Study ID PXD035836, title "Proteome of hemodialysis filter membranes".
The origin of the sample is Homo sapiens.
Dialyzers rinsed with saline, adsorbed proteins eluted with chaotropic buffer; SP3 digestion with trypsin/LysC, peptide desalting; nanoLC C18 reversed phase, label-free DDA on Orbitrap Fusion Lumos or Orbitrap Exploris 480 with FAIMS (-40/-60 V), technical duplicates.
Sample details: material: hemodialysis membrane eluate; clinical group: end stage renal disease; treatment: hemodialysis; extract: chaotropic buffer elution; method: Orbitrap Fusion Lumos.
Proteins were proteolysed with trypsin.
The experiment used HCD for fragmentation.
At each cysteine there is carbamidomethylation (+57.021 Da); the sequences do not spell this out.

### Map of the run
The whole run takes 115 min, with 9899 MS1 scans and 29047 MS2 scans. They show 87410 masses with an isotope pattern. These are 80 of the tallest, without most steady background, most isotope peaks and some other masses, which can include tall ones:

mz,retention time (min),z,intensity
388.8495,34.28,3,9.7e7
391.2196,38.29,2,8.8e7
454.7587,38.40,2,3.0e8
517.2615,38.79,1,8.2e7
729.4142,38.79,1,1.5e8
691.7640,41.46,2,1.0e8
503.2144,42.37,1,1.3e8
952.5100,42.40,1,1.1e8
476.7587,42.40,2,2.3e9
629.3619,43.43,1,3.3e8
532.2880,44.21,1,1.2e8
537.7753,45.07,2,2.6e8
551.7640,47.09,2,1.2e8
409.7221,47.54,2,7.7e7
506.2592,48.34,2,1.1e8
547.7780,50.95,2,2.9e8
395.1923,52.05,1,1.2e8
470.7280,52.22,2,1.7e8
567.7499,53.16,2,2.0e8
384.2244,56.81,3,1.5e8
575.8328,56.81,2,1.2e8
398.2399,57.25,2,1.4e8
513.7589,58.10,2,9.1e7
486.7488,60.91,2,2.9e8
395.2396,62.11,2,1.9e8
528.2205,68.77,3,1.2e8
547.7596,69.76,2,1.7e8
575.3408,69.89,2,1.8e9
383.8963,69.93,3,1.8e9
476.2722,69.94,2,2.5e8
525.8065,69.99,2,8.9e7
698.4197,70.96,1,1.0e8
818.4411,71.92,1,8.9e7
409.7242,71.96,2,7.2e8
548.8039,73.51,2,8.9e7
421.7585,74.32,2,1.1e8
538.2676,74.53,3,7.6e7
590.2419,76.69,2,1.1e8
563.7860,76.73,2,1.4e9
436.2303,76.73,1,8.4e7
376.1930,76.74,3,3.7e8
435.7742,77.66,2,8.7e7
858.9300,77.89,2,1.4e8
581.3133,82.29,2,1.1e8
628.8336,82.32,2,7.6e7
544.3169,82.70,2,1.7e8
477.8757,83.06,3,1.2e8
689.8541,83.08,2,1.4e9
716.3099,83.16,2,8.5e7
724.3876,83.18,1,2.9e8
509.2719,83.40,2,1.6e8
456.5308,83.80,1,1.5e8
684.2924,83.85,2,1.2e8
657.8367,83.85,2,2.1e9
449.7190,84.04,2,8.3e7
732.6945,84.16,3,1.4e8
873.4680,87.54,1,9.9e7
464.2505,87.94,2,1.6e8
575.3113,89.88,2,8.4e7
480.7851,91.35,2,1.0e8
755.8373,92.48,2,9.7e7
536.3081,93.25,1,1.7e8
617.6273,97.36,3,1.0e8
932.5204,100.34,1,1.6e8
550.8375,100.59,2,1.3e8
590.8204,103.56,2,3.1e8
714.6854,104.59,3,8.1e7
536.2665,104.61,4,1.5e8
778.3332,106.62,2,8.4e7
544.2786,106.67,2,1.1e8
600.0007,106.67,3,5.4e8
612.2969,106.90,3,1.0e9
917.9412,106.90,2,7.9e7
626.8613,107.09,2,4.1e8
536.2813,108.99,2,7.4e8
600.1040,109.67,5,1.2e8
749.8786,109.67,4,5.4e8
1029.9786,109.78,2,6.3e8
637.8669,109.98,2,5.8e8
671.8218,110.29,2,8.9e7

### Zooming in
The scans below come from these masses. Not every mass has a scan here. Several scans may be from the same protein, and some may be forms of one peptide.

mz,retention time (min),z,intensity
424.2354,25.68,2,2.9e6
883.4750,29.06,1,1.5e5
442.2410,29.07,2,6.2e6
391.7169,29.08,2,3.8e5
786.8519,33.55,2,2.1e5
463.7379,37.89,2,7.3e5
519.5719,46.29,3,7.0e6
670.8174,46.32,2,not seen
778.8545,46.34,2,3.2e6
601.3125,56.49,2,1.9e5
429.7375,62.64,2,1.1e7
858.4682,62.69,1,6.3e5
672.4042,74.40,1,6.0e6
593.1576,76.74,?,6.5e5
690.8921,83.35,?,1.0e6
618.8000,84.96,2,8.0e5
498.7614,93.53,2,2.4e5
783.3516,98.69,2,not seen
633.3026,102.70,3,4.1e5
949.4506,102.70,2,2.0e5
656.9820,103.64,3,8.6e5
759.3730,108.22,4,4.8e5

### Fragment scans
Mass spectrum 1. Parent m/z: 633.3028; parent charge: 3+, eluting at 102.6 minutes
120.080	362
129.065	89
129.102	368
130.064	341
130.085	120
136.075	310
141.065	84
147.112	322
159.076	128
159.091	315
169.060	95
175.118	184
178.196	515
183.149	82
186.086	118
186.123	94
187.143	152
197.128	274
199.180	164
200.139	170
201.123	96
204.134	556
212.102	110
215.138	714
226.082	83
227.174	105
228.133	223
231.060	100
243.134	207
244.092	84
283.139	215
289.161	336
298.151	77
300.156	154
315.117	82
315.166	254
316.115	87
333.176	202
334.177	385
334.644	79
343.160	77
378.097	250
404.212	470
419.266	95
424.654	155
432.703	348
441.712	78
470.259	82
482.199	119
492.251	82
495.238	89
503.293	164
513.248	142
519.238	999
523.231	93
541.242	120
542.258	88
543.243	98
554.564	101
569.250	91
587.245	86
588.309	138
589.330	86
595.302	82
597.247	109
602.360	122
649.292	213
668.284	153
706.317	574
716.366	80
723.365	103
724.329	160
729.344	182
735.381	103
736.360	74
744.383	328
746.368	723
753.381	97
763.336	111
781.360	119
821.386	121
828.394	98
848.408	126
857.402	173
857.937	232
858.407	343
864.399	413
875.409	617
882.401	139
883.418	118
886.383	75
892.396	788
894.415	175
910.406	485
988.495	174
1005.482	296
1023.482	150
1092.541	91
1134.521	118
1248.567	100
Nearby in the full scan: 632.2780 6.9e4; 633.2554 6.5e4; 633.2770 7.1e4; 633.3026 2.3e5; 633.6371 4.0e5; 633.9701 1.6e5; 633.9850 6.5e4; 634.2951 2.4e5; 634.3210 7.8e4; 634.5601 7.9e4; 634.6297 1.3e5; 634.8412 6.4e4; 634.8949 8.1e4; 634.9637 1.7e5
What it could be:
- ELASHEGWLENIDAEGK, probability 99%
Protein: Spectrin beta chain, erythrocytic (SPTB, P11277)
Annotation: y5 = 519.238, b8-H2O = 892.396, y7 = 746.368, a2 = 215.138, y8 = 875.409, b7-H2O = 706.317, y2 = 204.134, b8 = 910.406, y4 = 404.212, y1-H2O = 129.102, y1 = 147.112, immonium W = 159.091, b9-H2O = 1005.482, y3-H2O = 315.166, int. NI = 228.133, b6-H2O = 649.292, b2 = 243.134, y3 = 333.176, y7-NH3 = 729.344, y9 = 988.495, y8-H2O = 857.402, int. NI-CO = 200.139, b7 = 724.329, int. IDA = 300.156, b9 = 1023.482, int. AS = 159.076, y1-NH3 = 130.085, b10-H2O = 1134.521, b11-H2O = 1248.567, y15²⁺ = 828.394, y2-H2O = 186.123, int. DAE = 316.115, int. EN = 244.092, int. AS-H2O = 141.065, int. EN-H2O = 226.082, int. LENI = 470.259, int. NID = 343.160

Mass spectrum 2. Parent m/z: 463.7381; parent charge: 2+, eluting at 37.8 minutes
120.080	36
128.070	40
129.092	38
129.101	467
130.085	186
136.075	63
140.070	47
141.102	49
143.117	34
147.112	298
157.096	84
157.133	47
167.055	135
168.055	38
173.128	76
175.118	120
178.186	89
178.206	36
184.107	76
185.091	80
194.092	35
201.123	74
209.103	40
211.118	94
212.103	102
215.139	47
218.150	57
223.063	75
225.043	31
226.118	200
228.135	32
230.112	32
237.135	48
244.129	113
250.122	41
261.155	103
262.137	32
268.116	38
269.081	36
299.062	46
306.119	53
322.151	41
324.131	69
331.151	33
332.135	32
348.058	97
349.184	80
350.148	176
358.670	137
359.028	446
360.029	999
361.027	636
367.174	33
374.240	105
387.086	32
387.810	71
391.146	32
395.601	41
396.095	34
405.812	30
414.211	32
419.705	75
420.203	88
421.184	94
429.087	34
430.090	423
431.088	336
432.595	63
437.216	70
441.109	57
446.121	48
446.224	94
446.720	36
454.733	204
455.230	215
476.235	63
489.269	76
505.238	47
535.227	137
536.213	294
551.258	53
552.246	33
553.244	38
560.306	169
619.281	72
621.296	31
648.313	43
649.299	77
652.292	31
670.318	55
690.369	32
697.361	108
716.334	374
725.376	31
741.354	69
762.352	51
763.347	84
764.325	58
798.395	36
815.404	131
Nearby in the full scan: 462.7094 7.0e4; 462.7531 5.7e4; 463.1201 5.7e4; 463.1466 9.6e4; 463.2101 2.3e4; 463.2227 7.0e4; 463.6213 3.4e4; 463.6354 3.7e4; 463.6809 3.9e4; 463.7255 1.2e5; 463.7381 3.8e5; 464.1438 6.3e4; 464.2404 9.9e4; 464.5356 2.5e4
What it could be:
- QTHADLNK, probability 99%
Protein: Spectrin beta chain, erythrocytic (SPTB, P11277)
Annotation: y1-H2O = 129.101, y1 = 147.112, b5-NH3 = 536.213, precursor-NH3²⁺ = 455.230, precursor-H2O²⁺ = 454.733, y1-NH3 = 130.085, b3-NH3 = 350.148, y5 = 560.306, b5-H2O = 535.227, y2-NH3 = 244.129, y6 = 697.361, y3 = 374.240, y2 = 261.155, b2-H2O = 212.103, b4-NH3 = 421.184, b4-H2O = 420.203, b7-NH3 = 763.347, y6²⁺ = 349.184, b6-NH3 = 649.299, y4 = 489.269, int. HADL = 437.216, int. HAD = 324.131, b7-H2O = 762.352, b6-H2O = 648.313, b5 = 553.244, b5-H2O²⁺ = 268.116, y7 = 798.395, b3 = 367.174, b2 = 230.112

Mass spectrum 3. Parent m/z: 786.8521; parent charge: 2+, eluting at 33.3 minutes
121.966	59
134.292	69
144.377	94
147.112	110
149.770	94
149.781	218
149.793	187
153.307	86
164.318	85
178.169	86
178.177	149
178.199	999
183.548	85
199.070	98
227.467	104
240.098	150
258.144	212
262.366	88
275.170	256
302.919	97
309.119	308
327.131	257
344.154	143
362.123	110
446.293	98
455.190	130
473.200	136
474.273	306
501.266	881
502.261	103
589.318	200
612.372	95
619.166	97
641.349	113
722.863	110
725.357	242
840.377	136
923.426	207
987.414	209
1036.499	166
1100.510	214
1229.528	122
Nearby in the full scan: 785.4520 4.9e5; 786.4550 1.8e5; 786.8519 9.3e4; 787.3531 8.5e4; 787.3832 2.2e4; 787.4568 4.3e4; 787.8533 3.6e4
What it could be:
- ESQQLM(ox)DSHPEQK, probability 99%
Protein: Spectrin beta chain, erythrocytic (SPTB, P11277)
Annotation: y4 = 501.266, b3-H2O = 327.131, y2 = 275.170, y6 = 725.357, y9 = 1100.510, y2-NH3 = 258.144, y8 = 987.414, y9-CH4SO = 1036.499, int. SQQ = 344.154, y7 = 840.377, b4 = 473.200, b4-H2O = 455.190, y1 = 147.112, b2-H2O = 199.070

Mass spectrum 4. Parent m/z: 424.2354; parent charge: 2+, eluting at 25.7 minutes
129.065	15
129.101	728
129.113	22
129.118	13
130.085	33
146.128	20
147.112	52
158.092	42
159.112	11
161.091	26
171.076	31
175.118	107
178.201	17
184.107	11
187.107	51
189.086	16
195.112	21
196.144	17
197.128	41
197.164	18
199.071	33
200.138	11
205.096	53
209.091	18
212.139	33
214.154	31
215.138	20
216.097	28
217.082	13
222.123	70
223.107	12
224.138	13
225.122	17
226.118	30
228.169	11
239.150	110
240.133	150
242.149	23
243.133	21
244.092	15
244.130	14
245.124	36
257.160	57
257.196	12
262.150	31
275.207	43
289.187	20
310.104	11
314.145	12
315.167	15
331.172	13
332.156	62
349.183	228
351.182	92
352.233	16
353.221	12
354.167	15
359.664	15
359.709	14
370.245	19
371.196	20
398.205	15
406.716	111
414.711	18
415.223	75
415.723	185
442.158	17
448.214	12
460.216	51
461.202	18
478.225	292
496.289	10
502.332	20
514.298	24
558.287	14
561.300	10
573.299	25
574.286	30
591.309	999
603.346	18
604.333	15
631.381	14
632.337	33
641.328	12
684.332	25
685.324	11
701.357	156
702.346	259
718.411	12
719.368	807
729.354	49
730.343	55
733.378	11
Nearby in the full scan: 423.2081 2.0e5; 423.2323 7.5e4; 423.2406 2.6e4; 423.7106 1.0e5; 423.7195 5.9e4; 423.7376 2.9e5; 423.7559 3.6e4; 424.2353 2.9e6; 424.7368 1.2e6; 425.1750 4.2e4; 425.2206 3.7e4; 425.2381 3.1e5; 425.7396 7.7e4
What it could be:
- KQLESSR, probability 99%
Protein: Spectrin beta chain, erythrocytic (SPTB, P11277) (or a close relative)
Annotation: y5 = 591.309, y6 = 719.368, y4 = 478.225, y6-NH3 = 702.346, y3 = 349.183, precursor-NH3²⁺ = 415.723, y6-H2O = 701.357, b2-NH3 = 240.133, b2-H2O = 239.150, y1 = 175.118, y6-H2O²⁺ = 351.182, y3-NH3 = 332.156, b2 = 257.160, y4-H2O = 460.216, y1-NH3 = 158.092, y2-NH3 = 245.124, int. ES-H2O = 199.071, int. QL-CO = 214.154, y2 = 262.150, y5-NH3 = 574.286, y5-H2O = 573.299, int. QL = 242.149, immonium R = 129.113, int. LE = 243.133, int. LE-CO = 215.138, b3 = 370.245, y4-NH3 = 461.202, int. LE-H2O = 225.122, b3-H2O = 352.233, int. ES-CO = 189.086, int. ES = 217.082, y3-H2O = 331.172, b3-NH3 = 353.221

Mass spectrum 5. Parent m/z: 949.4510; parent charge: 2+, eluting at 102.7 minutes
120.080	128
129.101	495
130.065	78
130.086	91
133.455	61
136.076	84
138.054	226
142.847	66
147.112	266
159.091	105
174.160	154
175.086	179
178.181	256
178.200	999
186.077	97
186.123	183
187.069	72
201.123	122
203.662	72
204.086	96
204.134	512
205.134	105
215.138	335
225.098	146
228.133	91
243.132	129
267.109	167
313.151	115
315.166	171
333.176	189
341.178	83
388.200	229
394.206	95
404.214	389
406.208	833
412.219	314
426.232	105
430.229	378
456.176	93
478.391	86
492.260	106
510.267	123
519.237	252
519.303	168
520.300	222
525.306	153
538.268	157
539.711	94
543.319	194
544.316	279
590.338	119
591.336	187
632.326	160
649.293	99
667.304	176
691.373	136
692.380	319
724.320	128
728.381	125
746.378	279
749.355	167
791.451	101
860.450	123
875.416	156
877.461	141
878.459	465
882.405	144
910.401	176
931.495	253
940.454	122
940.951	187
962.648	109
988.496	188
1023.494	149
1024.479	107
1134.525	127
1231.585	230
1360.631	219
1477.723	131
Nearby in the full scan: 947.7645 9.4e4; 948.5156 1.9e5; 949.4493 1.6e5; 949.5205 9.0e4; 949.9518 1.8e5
Same neutral mass as scan 1, at another charge and at about the same time. Shared peaks include that scan's y1, y2, y3, y4, y5, y7, y8 and y9.
What it could be:
- ELASHEGWLENIDAEGK, probability 99%
Protein: Spectrin beta chain, erythrocytic (SPTB, P11277)
Annotation: y2 = 204.134, y1-H2O = 129.101, y4 = 404.214, a2 = 215.138, y7 = 746.378, y1 = 147.112, y5 = 519.237, y11 = 1231.585, y12 = 1360.631, y3 = 333.176, y9 = 988.496, precursor-NH3²⁺ = 940.951, y2-H2O = 186.123, b8 = 910.401, b6 = 667.304, y3-H2O = 315.166, y13²⁺ = 749.355, y6 = 632.326, b5 = 538.268, y8 = 875.416, b9 = 1023.494, a8 = 882.405, b2 = 243.132, b7 = 724.320, b10-H2O = 1134.525, a5 = 510.267, precursor-H2O²⁺ = 940.454, y2+i = 205.134, immonium W = 159.091, b6-H2O = 649.293, y1-NH3 = 130.086

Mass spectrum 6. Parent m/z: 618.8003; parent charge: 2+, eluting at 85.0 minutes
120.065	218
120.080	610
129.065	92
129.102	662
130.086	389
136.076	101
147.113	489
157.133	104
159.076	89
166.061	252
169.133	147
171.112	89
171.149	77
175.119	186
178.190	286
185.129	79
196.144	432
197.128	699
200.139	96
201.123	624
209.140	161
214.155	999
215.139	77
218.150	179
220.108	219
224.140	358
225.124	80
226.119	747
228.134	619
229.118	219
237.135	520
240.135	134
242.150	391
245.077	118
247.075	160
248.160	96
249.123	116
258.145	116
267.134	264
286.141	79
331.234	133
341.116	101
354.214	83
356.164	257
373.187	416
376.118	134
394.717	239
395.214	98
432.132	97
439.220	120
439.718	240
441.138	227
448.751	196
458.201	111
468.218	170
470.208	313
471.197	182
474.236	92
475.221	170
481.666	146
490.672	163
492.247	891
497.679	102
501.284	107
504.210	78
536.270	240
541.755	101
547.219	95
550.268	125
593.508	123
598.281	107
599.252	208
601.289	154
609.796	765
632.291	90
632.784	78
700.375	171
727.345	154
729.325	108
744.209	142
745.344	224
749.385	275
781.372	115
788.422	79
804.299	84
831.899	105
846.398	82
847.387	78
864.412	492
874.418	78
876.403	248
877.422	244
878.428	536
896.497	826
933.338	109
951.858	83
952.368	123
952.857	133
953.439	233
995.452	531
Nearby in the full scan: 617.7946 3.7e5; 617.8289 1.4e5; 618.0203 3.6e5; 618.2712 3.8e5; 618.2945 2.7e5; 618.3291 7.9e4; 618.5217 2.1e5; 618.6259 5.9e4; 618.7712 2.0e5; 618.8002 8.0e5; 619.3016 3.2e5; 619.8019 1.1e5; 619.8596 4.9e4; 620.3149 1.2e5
What it could be:
- QLMDEKPQFT, probability 99%
Protein: Spectrin beta chain, erythrocytic (SPTB, P11277)
Annotation: a2 = 214.155, y4 = 492.247, precursor-H2O²⁺ = 609.796, immonium F = 120.080, y8 = 995.452, y7 = 864.412, b3 = 373.187, b2 = 242.150, b2-H2O = 224.140, b4-H2O = 470.208, y6 = 749.385, y2 = 267.134, b3-NH3 = 356.164, b8-NH3 = 953.439, y1 = 120.065, b5-H2O = 599.252, b4-NH3 = 471.197, y4-NH3 = 475.221, b6-H2O = 727.345, int. MDE = 376.118, b9-H2O²⁺ = 550.268, y2-H2O = 249.123, int. KPQF = 501.284, y4-H2O = 474.236, int. KPQ = 354.214, y7-H2O = 846.398, b2-NH3 = 225.124, y7-NH3 = 847.387, int. MDEK = 504.210

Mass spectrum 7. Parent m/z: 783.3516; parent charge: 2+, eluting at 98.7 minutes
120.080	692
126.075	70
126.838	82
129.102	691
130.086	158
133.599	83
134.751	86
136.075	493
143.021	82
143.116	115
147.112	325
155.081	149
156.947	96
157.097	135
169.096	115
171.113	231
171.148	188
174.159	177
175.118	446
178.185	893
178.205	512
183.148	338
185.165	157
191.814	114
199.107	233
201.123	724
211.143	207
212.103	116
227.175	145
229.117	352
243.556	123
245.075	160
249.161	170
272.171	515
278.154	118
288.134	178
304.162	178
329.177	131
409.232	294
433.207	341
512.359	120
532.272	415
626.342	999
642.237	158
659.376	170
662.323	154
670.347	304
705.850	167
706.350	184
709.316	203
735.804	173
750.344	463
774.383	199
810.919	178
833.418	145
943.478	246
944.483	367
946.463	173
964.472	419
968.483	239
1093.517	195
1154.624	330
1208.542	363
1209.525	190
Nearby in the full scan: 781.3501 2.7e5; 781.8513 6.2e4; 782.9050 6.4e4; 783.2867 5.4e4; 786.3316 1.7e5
What it could be:
- DLEDETLW(diox)VEER, probability 90%
Protein: Spectrin beta chain, erythrocytic (SPTB, P11277)
Annotation: a2 = 201.123, y5 = 750.344, y1 = 175.118, y7 = 964.472, y4 = 532.272, y9 = 1208.542, b2 = 229.117, y3 = 433.207, y8 = 1093.517, y2 = 304.162, y7-H2O = 946.463

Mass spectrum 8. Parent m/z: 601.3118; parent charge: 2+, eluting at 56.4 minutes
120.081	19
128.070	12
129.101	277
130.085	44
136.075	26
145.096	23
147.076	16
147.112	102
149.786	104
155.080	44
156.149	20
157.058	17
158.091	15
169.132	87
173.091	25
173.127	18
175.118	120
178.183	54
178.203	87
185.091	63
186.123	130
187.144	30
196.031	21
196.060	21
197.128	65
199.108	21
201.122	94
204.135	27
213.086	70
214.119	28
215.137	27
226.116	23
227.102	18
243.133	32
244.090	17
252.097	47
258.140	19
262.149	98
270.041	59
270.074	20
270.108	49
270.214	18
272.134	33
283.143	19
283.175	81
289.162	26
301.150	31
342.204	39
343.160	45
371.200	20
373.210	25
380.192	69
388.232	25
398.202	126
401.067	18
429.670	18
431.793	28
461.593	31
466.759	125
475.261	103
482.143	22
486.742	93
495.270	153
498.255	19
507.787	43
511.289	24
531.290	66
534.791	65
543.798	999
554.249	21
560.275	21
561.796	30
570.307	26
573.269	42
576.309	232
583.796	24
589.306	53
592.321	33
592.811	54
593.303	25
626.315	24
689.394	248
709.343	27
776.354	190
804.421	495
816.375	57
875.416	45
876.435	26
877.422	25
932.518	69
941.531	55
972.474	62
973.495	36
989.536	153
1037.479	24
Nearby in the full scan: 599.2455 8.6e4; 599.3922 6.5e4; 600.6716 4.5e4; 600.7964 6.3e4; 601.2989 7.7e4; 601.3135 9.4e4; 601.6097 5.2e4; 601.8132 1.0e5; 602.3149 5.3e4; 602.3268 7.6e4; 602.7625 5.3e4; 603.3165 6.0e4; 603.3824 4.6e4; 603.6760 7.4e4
What it could be:
- DPGKDLTSVNR, probability 99%
Protein: Spectrin beta chain, erythrocytic (SPTB, P11277)
Annotation: y10²⁺ = 543.798, y7 = 804.421, y6 = 689.394, y5 = 576.309, y9²⁺ = 495.270, y9 = 989.536, int. GK = 186.123, b4 = 398.202, y8²⁺ = 466.759, y1 = 175.118, y4 = 475.261, int. PGK = 283.175, b2 = 213.086, y8 = 932.518, b4-H2O = 380.192, int. LT-H2O = 197.128, y10-H2O²⁺ = 534.791, a2 = 185.091, b3 = 270.108, b3-H2O = 252.097, int. PG = 155.080, y2-NH3 = 272.134, int. GKD = 301.150, int. LT-CO = 187.144, int. VN = 214.119, int. LT = 215.137, b7-H2O = 709.343, y2 = 289.162, y3 = 388.232, b6 = 626.315, int. PGKDL = 511.289, y3-NH3 = 371.200, y1-NH3 = 158.091

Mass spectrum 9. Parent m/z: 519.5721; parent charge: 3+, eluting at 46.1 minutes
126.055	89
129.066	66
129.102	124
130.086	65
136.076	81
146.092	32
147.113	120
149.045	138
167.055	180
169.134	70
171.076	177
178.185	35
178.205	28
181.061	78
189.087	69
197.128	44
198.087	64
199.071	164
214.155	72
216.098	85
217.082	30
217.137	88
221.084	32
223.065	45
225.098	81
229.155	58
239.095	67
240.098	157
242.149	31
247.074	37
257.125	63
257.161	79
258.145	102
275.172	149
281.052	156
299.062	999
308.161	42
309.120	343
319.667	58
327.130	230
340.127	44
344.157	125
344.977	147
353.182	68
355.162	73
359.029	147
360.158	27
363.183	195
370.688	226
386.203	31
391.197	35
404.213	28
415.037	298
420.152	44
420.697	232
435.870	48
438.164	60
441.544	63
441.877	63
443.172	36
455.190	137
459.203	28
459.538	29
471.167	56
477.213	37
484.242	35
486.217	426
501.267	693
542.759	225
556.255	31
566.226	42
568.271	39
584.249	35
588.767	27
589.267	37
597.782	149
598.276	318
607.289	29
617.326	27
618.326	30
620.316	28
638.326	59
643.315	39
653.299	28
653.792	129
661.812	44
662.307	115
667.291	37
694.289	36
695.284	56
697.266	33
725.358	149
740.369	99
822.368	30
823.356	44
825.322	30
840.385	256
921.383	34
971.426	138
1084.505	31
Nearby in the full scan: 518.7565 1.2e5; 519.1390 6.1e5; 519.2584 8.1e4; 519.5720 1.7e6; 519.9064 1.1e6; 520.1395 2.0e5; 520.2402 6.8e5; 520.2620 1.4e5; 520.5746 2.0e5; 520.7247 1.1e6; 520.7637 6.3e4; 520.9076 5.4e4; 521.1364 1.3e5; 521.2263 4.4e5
Relative to scan 3, the neutral mass is about 16.00 Da lighter. Recurring here: that scan's y1, y2, y4, y6 and y7. Shifted by that mass: that scan's y8 to 971.426, y9 to 1084.505.
What it could be:
- ESQQLMDSHPEQK, probability 99%
Protein: Spectrin beta chain, erythrocytic (SPTB, P11277)
Annotation: y4 = 501.267, y8²⁺ = 486.217, y10-NH3²⁺ = 598.276, y7 = 840.385, y7²⁺ = 420.697, b3-H2O = 327.130, y9²⁺ = 542.759, y6²⁺ = 363.183, b2-H2O = 199.071, y2 = 275.172, y10-H2O²⁺ = 597.782, y6 = 725.358, y8 = 971.426, b4-H2O = 455.190, int. SQQ = 344.157, y1-H2O = 129.102, y1 = 147.113, y11-NH3²⁺ = 662.307, y2-NH3 = 258.145, int. SQ = 216.098, int. SH = 225.098, y2-H2O = 257.161, int. PEQ = 355.162, int. QL-CO = 214.155, a2 = 189.087, y1-NH3 = 130.086, int. SQ-H2O = 198.087, int. QQ = 257.125, y5 = 638.326, y5²⁺ = 319.667, int. MDSH = 471.167, y7-NH3 = 823.356, int. DSH = 340.127, y11-H2O²⁺ = 661.812, b5-H2O = 568.271, int. MD = 247.074, y8-H2O²⁺ = 477.213, y4-NH3 = 484.242, y9 = 1084.505, y3-H2O = 386.203, int. QL = 242.149, y7-H2O = 822.368, b2 = 217.082, y5-H2O = 620.316, y3 = 404.213, int. LMD = 360.158

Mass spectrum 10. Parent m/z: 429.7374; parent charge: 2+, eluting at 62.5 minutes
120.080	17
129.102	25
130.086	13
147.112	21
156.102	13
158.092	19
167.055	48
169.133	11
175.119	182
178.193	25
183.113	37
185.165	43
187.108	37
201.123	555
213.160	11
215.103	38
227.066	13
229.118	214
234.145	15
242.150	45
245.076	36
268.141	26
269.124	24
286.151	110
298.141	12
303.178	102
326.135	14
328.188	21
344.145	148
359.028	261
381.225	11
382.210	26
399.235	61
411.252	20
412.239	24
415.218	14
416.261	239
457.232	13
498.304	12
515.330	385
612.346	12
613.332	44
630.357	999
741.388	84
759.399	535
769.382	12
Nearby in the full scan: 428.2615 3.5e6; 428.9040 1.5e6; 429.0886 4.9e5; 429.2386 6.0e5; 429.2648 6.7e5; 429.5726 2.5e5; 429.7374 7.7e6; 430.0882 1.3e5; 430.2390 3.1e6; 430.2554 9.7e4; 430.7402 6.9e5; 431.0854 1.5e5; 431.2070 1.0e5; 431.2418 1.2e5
What it could be:
- VEDVLQR, probability 99%
Protein: Spectrin beta chain, erythrocytic (SPTB, P11277) (or a close relative)
Annotation: y5 = 630.357, a2 = 201.123, y6 = 759.399, y4 = 515.330, y3 = 416.261, b2 = 229.118, y1 = 175.119, b3 = 344.145, y2-NH3 = 286.151, y2 = 303.178, y6-H2O = 741.388, y3-NH3 = 399.235, int. LQ = 242.150, y5-NH3 = 613.332, int. VL-CO = 185.165, int. DV = 215.103, int. DV-CO = 187.108, int. ED = 245.076, int. DVL = 328.188, y1-NH3 = 158.092, b3-H2O = 326.135, int. EDVL = 457.232, int. ED-H2O = 227.066, y5-H2O = 612.346, y4-NH3 = 498.304, int. VL = 213.160

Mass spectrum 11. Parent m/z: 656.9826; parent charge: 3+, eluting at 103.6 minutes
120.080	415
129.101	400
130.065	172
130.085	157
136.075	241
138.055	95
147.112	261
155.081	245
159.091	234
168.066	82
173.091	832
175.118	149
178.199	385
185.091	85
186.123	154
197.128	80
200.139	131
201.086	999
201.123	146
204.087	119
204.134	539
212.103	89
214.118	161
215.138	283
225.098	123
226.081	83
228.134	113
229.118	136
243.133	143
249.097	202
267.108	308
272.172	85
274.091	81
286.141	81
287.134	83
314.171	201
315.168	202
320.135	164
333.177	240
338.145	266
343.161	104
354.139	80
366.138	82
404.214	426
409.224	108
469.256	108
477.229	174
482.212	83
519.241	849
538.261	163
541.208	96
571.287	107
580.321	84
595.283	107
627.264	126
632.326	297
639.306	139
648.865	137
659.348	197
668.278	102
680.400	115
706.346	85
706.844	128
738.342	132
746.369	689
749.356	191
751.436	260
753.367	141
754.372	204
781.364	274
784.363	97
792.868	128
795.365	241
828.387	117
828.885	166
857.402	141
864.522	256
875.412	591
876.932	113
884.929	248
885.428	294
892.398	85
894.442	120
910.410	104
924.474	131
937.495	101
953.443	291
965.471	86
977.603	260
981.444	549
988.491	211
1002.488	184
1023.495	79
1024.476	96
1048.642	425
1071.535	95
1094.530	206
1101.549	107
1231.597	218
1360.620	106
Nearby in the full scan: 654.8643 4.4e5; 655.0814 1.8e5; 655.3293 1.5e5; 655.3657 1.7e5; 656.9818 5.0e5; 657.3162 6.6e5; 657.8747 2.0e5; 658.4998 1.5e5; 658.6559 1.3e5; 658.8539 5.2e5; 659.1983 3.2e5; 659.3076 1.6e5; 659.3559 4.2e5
Against scan 5, the neutral mass is about 71.04 Da heavier. The peaks in common include scan 5's y4, y5, y6, y7, y8, y9, y11 and y13²⁺. Moved by the same mass: that scan's b2 to 314.171 (b3 here), b6 to 738.342 (b7 here), b7 to 795.365 (b8 here), b8 to 981.444 (b9 here), b9 to 1094.530 (b10 here).
What it could be:
- AELASHEGWLENIDAEGK, probability 99%
Protein: Spectrin beta chain, erythrocytic (SPTB, P11277)
Annotation: b2 = 201.086, y5 = 519.241, a2 = 173.091, y7 = 746.369, y8 = 875.412, b9 = 981.444, y2 = 204.134, y4 = 404.214, y1-H2O = 129.101, int. HE = 267.108, y6 = 632.326, y16²⁺+i = 885.428, a9 = 953.443, int. EL-CO = 215.138, y1 = 147.112, y16²⁺ = 884.929, b8 = 795.365, y3 = 333.177, immonium W = 159.091, y11 = 1231.597, y9 = 988.491, b10 = 1094.530, int. HE-H2O = 249.097, y3-H2O = 315.168, b3 = 314.171, y13²⁺ = 749.356, y15²⁺+i = 828.885, y1-NH3 = 130.085, y2-H2O = 186.123, int. ID-CO = 201.123, int. EL = 243.133, y8-H2O = 857.402, int. ID = 229.118, b7 = 738.342, int. NI-CO = 200.139, y14²⁺ = 792.868, int. SH = 225.098, y15²⁺ = 828.387, int. NI = 228.134, int. NID = 343.161, y14-NH3²⁺ = 784.363, int. SHE = 354.139

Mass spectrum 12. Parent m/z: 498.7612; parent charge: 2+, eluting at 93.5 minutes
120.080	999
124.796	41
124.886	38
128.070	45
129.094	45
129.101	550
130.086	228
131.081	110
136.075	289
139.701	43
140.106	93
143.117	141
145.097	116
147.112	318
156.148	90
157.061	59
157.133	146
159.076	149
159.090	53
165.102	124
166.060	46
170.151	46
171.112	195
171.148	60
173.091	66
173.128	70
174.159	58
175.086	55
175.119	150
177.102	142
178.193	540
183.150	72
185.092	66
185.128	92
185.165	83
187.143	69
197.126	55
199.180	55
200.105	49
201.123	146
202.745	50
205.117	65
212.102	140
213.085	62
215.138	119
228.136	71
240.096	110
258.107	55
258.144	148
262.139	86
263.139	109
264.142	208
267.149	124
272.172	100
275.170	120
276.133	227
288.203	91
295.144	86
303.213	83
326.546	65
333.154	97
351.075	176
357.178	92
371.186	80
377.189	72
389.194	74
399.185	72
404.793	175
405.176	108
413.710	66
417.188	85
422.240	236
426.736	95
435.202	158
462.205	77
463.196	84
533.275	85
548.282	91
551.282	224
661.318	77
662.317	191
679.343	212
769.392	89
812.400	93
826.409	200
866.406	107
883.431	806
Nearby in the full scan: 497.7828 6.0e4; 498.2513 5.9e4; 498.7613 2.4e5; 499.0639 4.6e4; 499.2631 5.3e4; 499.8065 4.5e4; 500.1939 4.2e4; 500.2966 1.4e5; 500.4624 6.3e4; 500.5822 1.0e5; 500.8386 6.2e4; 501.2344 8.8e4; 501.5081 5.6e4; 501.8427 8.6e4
What it could be:
- LGFQEFQK, probability 99%
Protein: Spectrin beta chain, erythrocytic (SPTB, P11277)
Annotation: immonium F = 120.080, y7 = 883.431, y1-H2O = 129.101, y1 = 147.112, y3 = 422.240, y1-NH3 = 130.086, y4 = 551.282, y5 = 679.343, y6 = 826.409, b2 = 171.112, y5-NH3 = 662.317, y2-NH3 = 258.144, a2 = 143.117, y2 = 275.170, int. FQE = 405.176, y7-NH3 = 866.406, int. GFQ = 333.154, y4-H2O = 533.275, y5-H2O = 661.318, y6²⁺ = 413.710

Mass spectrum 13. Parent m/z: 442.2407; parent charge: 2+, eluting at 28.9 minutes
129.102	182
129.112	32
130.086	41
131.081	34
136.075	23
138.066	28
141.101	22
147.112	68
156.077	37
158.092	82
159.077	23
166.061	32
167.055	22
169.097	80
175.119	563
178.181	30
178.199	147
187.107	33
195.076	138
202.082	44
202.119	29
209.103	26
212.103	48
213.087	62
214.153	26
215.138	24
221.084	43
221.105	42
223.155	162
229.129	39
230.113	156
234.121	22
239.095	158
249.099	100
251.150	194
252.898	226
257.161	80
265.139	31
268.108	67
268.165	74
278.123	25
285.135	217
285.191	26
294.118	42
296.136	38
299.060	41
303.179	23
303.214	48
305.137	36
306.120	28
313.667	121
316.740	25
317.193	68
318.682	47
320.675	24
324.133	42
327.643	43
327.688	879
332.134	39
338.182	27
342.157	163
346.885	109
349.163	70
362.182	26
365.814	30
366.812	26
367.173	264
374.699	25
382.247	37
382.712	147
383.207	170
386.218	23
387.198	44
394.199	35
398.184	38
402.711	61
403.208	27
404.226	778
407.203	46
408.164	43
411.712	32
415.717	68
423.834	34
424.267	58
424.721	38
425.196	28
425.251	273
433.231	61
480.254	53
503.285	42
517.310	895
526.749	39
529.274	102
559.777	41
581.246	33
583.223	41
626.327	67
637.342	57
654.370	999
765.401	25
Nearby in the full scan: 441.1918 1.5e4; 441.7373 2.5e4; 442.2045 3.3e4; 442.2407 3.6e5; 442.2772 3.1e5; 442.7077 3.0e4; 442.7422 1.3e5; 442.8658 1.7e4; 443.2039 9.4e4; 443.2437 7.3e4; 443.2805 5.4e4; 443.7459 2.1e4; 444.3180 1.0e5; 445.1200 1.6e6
What it could be:
- TQHLSAAR, probability 98%
Protein: Spectrin beta chain, erythrocytic (SPTB, P11277)
Annotation: y6 = 654.370, y5 = 517.310, y6²⁺ = 327.688, y4 = 404.226, y1 = 175.119, b3 = 367.173, int. HL = 251.150, y7-NH3²⁺ = 383.207, int. HL-CO = 223.155, b2 = 230.113, y7-H2O²⁺ = 382.712, y1-NH3 = 158.092, b3-H2O = 349.163, y3 = 317.193, b2-NH3 = 213.087, precursor-H2O²⁺ = 433.231, y6-NH3 = 637.342, b4 = 480.254, b2-H2O = 212.103, y6-H2O²⁺ = 318.682, y4-NH3 = 387.198, y2-NH3 = 229.129, int. SA-CO = 131.081, immonium R = 129.112, a2 = 202.119, int. HLS = 338.182, y7-NH3 = 765.401, y4-H2O = 386.218, int. SA = 159.077

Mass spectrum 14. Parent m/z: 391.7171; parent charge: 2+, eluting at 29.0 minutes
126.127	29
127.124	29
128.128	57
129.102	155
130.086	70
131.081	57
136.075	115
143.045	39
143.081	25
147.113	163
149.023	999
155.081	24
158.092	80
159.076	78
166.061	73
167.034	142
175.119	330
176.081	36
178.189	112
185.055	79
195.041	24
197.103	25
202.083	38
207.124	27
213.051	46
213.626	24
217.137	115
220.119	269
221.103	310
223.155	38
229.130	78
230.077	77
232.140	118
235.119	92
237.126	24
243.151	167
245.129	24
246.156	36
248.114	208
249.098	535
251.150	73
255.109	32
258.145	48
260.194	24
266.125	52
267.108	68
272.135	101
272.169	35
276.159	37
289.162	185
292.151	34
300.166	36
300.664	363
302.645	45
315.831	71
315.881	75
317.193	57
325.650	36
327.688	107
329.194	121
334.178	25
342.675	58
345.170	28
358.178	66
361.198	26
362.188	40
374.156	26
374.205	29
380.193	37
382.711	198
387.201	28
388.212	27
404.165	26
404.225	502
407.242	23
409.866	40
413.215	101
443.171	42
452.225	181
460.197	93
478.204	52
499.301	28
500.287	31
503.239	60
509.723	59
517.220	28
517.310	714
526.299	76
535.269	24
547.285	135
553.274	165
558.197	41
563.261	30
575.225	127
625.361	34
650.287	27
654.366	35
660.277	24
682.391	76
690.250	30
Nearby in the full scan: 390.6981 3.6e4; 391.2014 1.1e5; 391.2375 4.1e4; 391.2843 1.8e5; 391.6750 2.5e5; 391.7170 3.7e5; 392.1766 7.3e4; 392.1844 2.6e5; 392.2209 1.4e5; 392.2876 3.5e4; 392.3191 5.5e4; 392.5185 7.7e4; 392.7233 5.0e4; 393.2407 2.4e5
Compared with scan 13, the neutral mass is about 101.05 Da lighter. The two peak together, so the shorter may have broken off the longer in the ion source. Recurring here: that scan's y1, y3, y4, y5, y6 and y6²⁺. Moved by the same mass: that scan's b3 to 266.125 (b2 here).
What it could be:
- QHLSAAR, probability 99%
Protein: Spectrin beta chain, erythrocytic (SPTB, P11277)
Annotation: y5 = 517.310, b2-NH3 = 249.098, y4 = 404.225, y1 = 175.119, b2-H2O = 248.114, precursor-H2O²⁺ = 382.711, y6²⁺ = 327.688, y1-NH3 = 158.092, y2-NH3 = 229.130, y3 = 317.193, b2 = 266.125, y3-NH3 = 300.166, y2 = 246.156, y6 = 654.366, y5-NH3 = 500.287, y4-NH3 = 387.201, y5-H2O = 499.301, b3-H2O = 361.198

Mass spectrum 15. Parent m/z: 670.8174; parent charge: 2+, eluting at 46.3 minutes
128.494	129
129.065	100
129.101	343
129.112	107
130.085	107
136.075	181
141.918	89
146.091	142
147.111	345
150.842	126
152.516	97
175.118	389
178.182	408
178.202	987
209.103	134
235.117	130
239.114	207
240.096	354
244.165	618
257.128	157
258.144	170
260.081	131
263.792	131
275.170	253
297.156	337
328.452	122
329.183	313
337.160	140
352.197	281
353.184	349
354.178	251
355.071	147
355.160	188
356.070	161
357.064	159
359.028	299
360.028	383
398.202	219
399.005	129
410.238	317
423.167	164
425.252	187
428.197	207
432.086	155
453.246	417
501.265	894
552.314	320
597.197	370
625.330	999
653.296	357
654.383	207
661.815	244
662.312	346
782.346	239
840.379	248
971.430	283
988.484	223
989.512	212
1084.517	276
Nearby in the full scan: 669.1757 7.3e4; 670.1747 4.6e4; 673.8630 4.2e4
Compared with scan 9, the neutral mass is about 216.07 Da lighter. Shared peaks include that scan's y1, y2, y4, y8 and y9.
What it could be:
- QQLMDSHPEQK, probability 99%
Protein: Spectrin beta chain, erythrocytic (SPTB, P11277)
Annotation: y4 = 501.265, b2-NH3 = 240.096, b3-NH3 = 353.184, precursor-NH3²⁺ = 662.312, y1 = 147.111, y1-H2O = 129.101, y8 = 971.430, b3-H2O = 352.197, y9 = 1084.517, y2 = 275.170, y6-H2O²⁺ = 354.178, b7 = 840.379, precursor-H2O²⁺ = 661.815, b2-H2O = 239.114, y2-NH3 = 258.144, b2 = 257.128, y1-NH3 = 130.085

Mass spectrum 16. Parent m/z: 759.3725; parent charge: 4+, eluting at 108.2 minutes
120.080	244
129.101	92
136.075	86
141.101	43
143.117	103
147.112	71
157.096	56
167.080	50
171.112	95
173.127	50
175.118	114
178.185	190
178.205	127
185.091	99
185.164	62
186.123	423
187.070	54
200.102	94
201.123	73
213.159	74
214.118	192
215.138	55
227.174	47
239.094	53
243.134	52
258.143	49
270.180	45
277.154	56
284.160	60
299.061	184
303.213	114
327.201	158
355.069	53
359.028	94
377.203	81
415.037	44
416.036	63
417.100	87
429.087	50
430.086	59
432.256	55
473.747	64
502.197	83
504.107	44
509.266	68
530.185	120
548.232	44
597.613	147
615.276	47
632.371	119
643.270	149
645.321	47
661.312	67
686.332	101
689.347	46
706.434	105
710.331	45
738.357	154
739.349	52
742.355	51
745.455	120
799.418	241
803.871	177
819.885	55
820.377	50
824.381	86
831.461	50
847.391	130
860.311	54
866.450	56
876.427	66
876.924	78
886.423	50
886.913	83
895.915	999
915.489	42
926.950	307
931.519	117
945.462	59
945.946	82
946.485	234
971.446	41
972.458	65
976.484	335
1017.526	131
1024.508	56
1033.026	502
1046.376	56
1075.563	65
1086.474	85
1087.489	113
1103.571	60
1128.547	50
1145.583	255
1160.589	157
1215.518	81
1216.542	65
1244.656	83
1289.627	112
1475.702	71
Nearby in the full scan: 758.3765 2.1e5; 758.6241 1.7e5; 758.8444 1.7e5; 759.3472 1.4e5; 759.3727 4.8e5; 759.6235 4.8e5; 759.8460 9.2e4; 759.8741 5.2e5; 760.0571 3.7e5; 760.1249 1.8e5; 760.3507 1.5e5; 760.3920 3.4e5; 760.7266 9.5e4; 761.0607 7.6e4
What it could be:
- KEELGELFAQVPSMGEEGGDADLSIEKR, probability 99%
Protein: Spectrin beta chain, erythrocytic (SPTB, P11277)
Annotation: y17²⁺ = 895.915, b10 = 1145.583, immonium F = 120.080, b7 = 799.418, b8 = 946.485, y15²⁺ = 803.871, y11 = 1160.589, y14²⁺ = 738.357, y17³⁺ = 597.613, b9 = 1017.526, y16²⁺ = 847.391, y6 = 745.455, y5 = 632.371, y8 = 931.519, y2 = 303.213, y1 = 175.118, y12 = 1289.627, int. LG-CO = 143.117, b6 = 686.332, b3-H2O²⁺ = 185.091, int. LG = 171.112, int. AQ = 200.102, y17-H2O²⁺ = 886.913, b11 = 1244.656, int. PSMGE = 502.197, int. LS = 201.123, y14 = 1475.702, b9²⁺ = 509.266, b8²⁺ = 473.747, int. VPS = 284.160, y10 = 1103.571, int. EL-CO = 215.138, y3 = 432.256, int. GE = 187.070, int. EL = 243.134, b10-NH3 = 1128.547, int. LS-CO = 173.127, b2 = 258.143, y12²⁺ = 645.321

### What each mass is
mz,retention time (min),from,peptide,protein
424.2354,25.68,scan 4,KQLESSR,SPTB (or a close relative)
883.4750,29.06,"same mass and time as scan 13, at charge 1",TQHLSAAR,SPTB
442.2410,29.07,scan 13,TQHLSAAR,SPTB
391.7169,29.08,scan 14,QHLSAAR,SPTB
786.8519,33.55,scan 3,ESQQLM(ox)DSHPEQK,SPTB
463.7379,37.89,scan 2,QTHADLNK,SPTB
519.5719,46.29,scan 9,ESQQLMDSHPEQK,SPTB
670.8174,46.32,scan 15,QQLMDSHPEQK,SPTB
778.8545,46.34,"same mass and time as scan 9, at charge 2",ESQQLMDSHPEQK,SPTB
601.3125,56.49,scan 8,DPGKDLTSVNR,SPTB
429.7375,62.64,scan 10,VEDVLQR,SPTB (or a close relative)
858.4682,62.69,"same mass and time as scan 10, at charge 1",VEDVLQR,SPTB (or a close relative)
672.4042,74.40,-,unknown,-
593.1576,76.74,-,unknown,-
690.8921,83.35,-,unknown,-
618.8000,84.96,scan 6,QLMDEKPQFT,SPTB
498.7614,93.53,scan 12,LGFQEFQK,SPTB
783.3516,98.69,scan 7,DLEDETLW(diox)VEER,SPTB
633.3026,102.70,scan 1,ELASHEGWLENIDAEGK,SPTB
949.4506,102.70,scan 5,ELASHEGWLENIDAEGK,SPTB
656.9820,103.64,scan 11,AELASHEGWLENIDAEGK,SPTB
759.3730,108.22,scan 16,KEELGELFAQVPSMGEEGGDADLSIEKR,SPTB

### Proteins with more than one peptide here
- Scans 1, 2, 3, 4, 5, 6, 7, 8, 9, 10, 11, 12, 13, 14, 15 and 16: 14 peptides of Spectrin beta chain, erythrocytic (SPTB, P11277). These scans cover residues 1017-1029, 1168-1175, 1320-1347, 1372-1379, 1386-1393, 1406-1416, 1432-1459, 1472-1478, 1486-1497 and 1534-1540 of its 2137 residues. 2 of the peptides could also come from a close relative.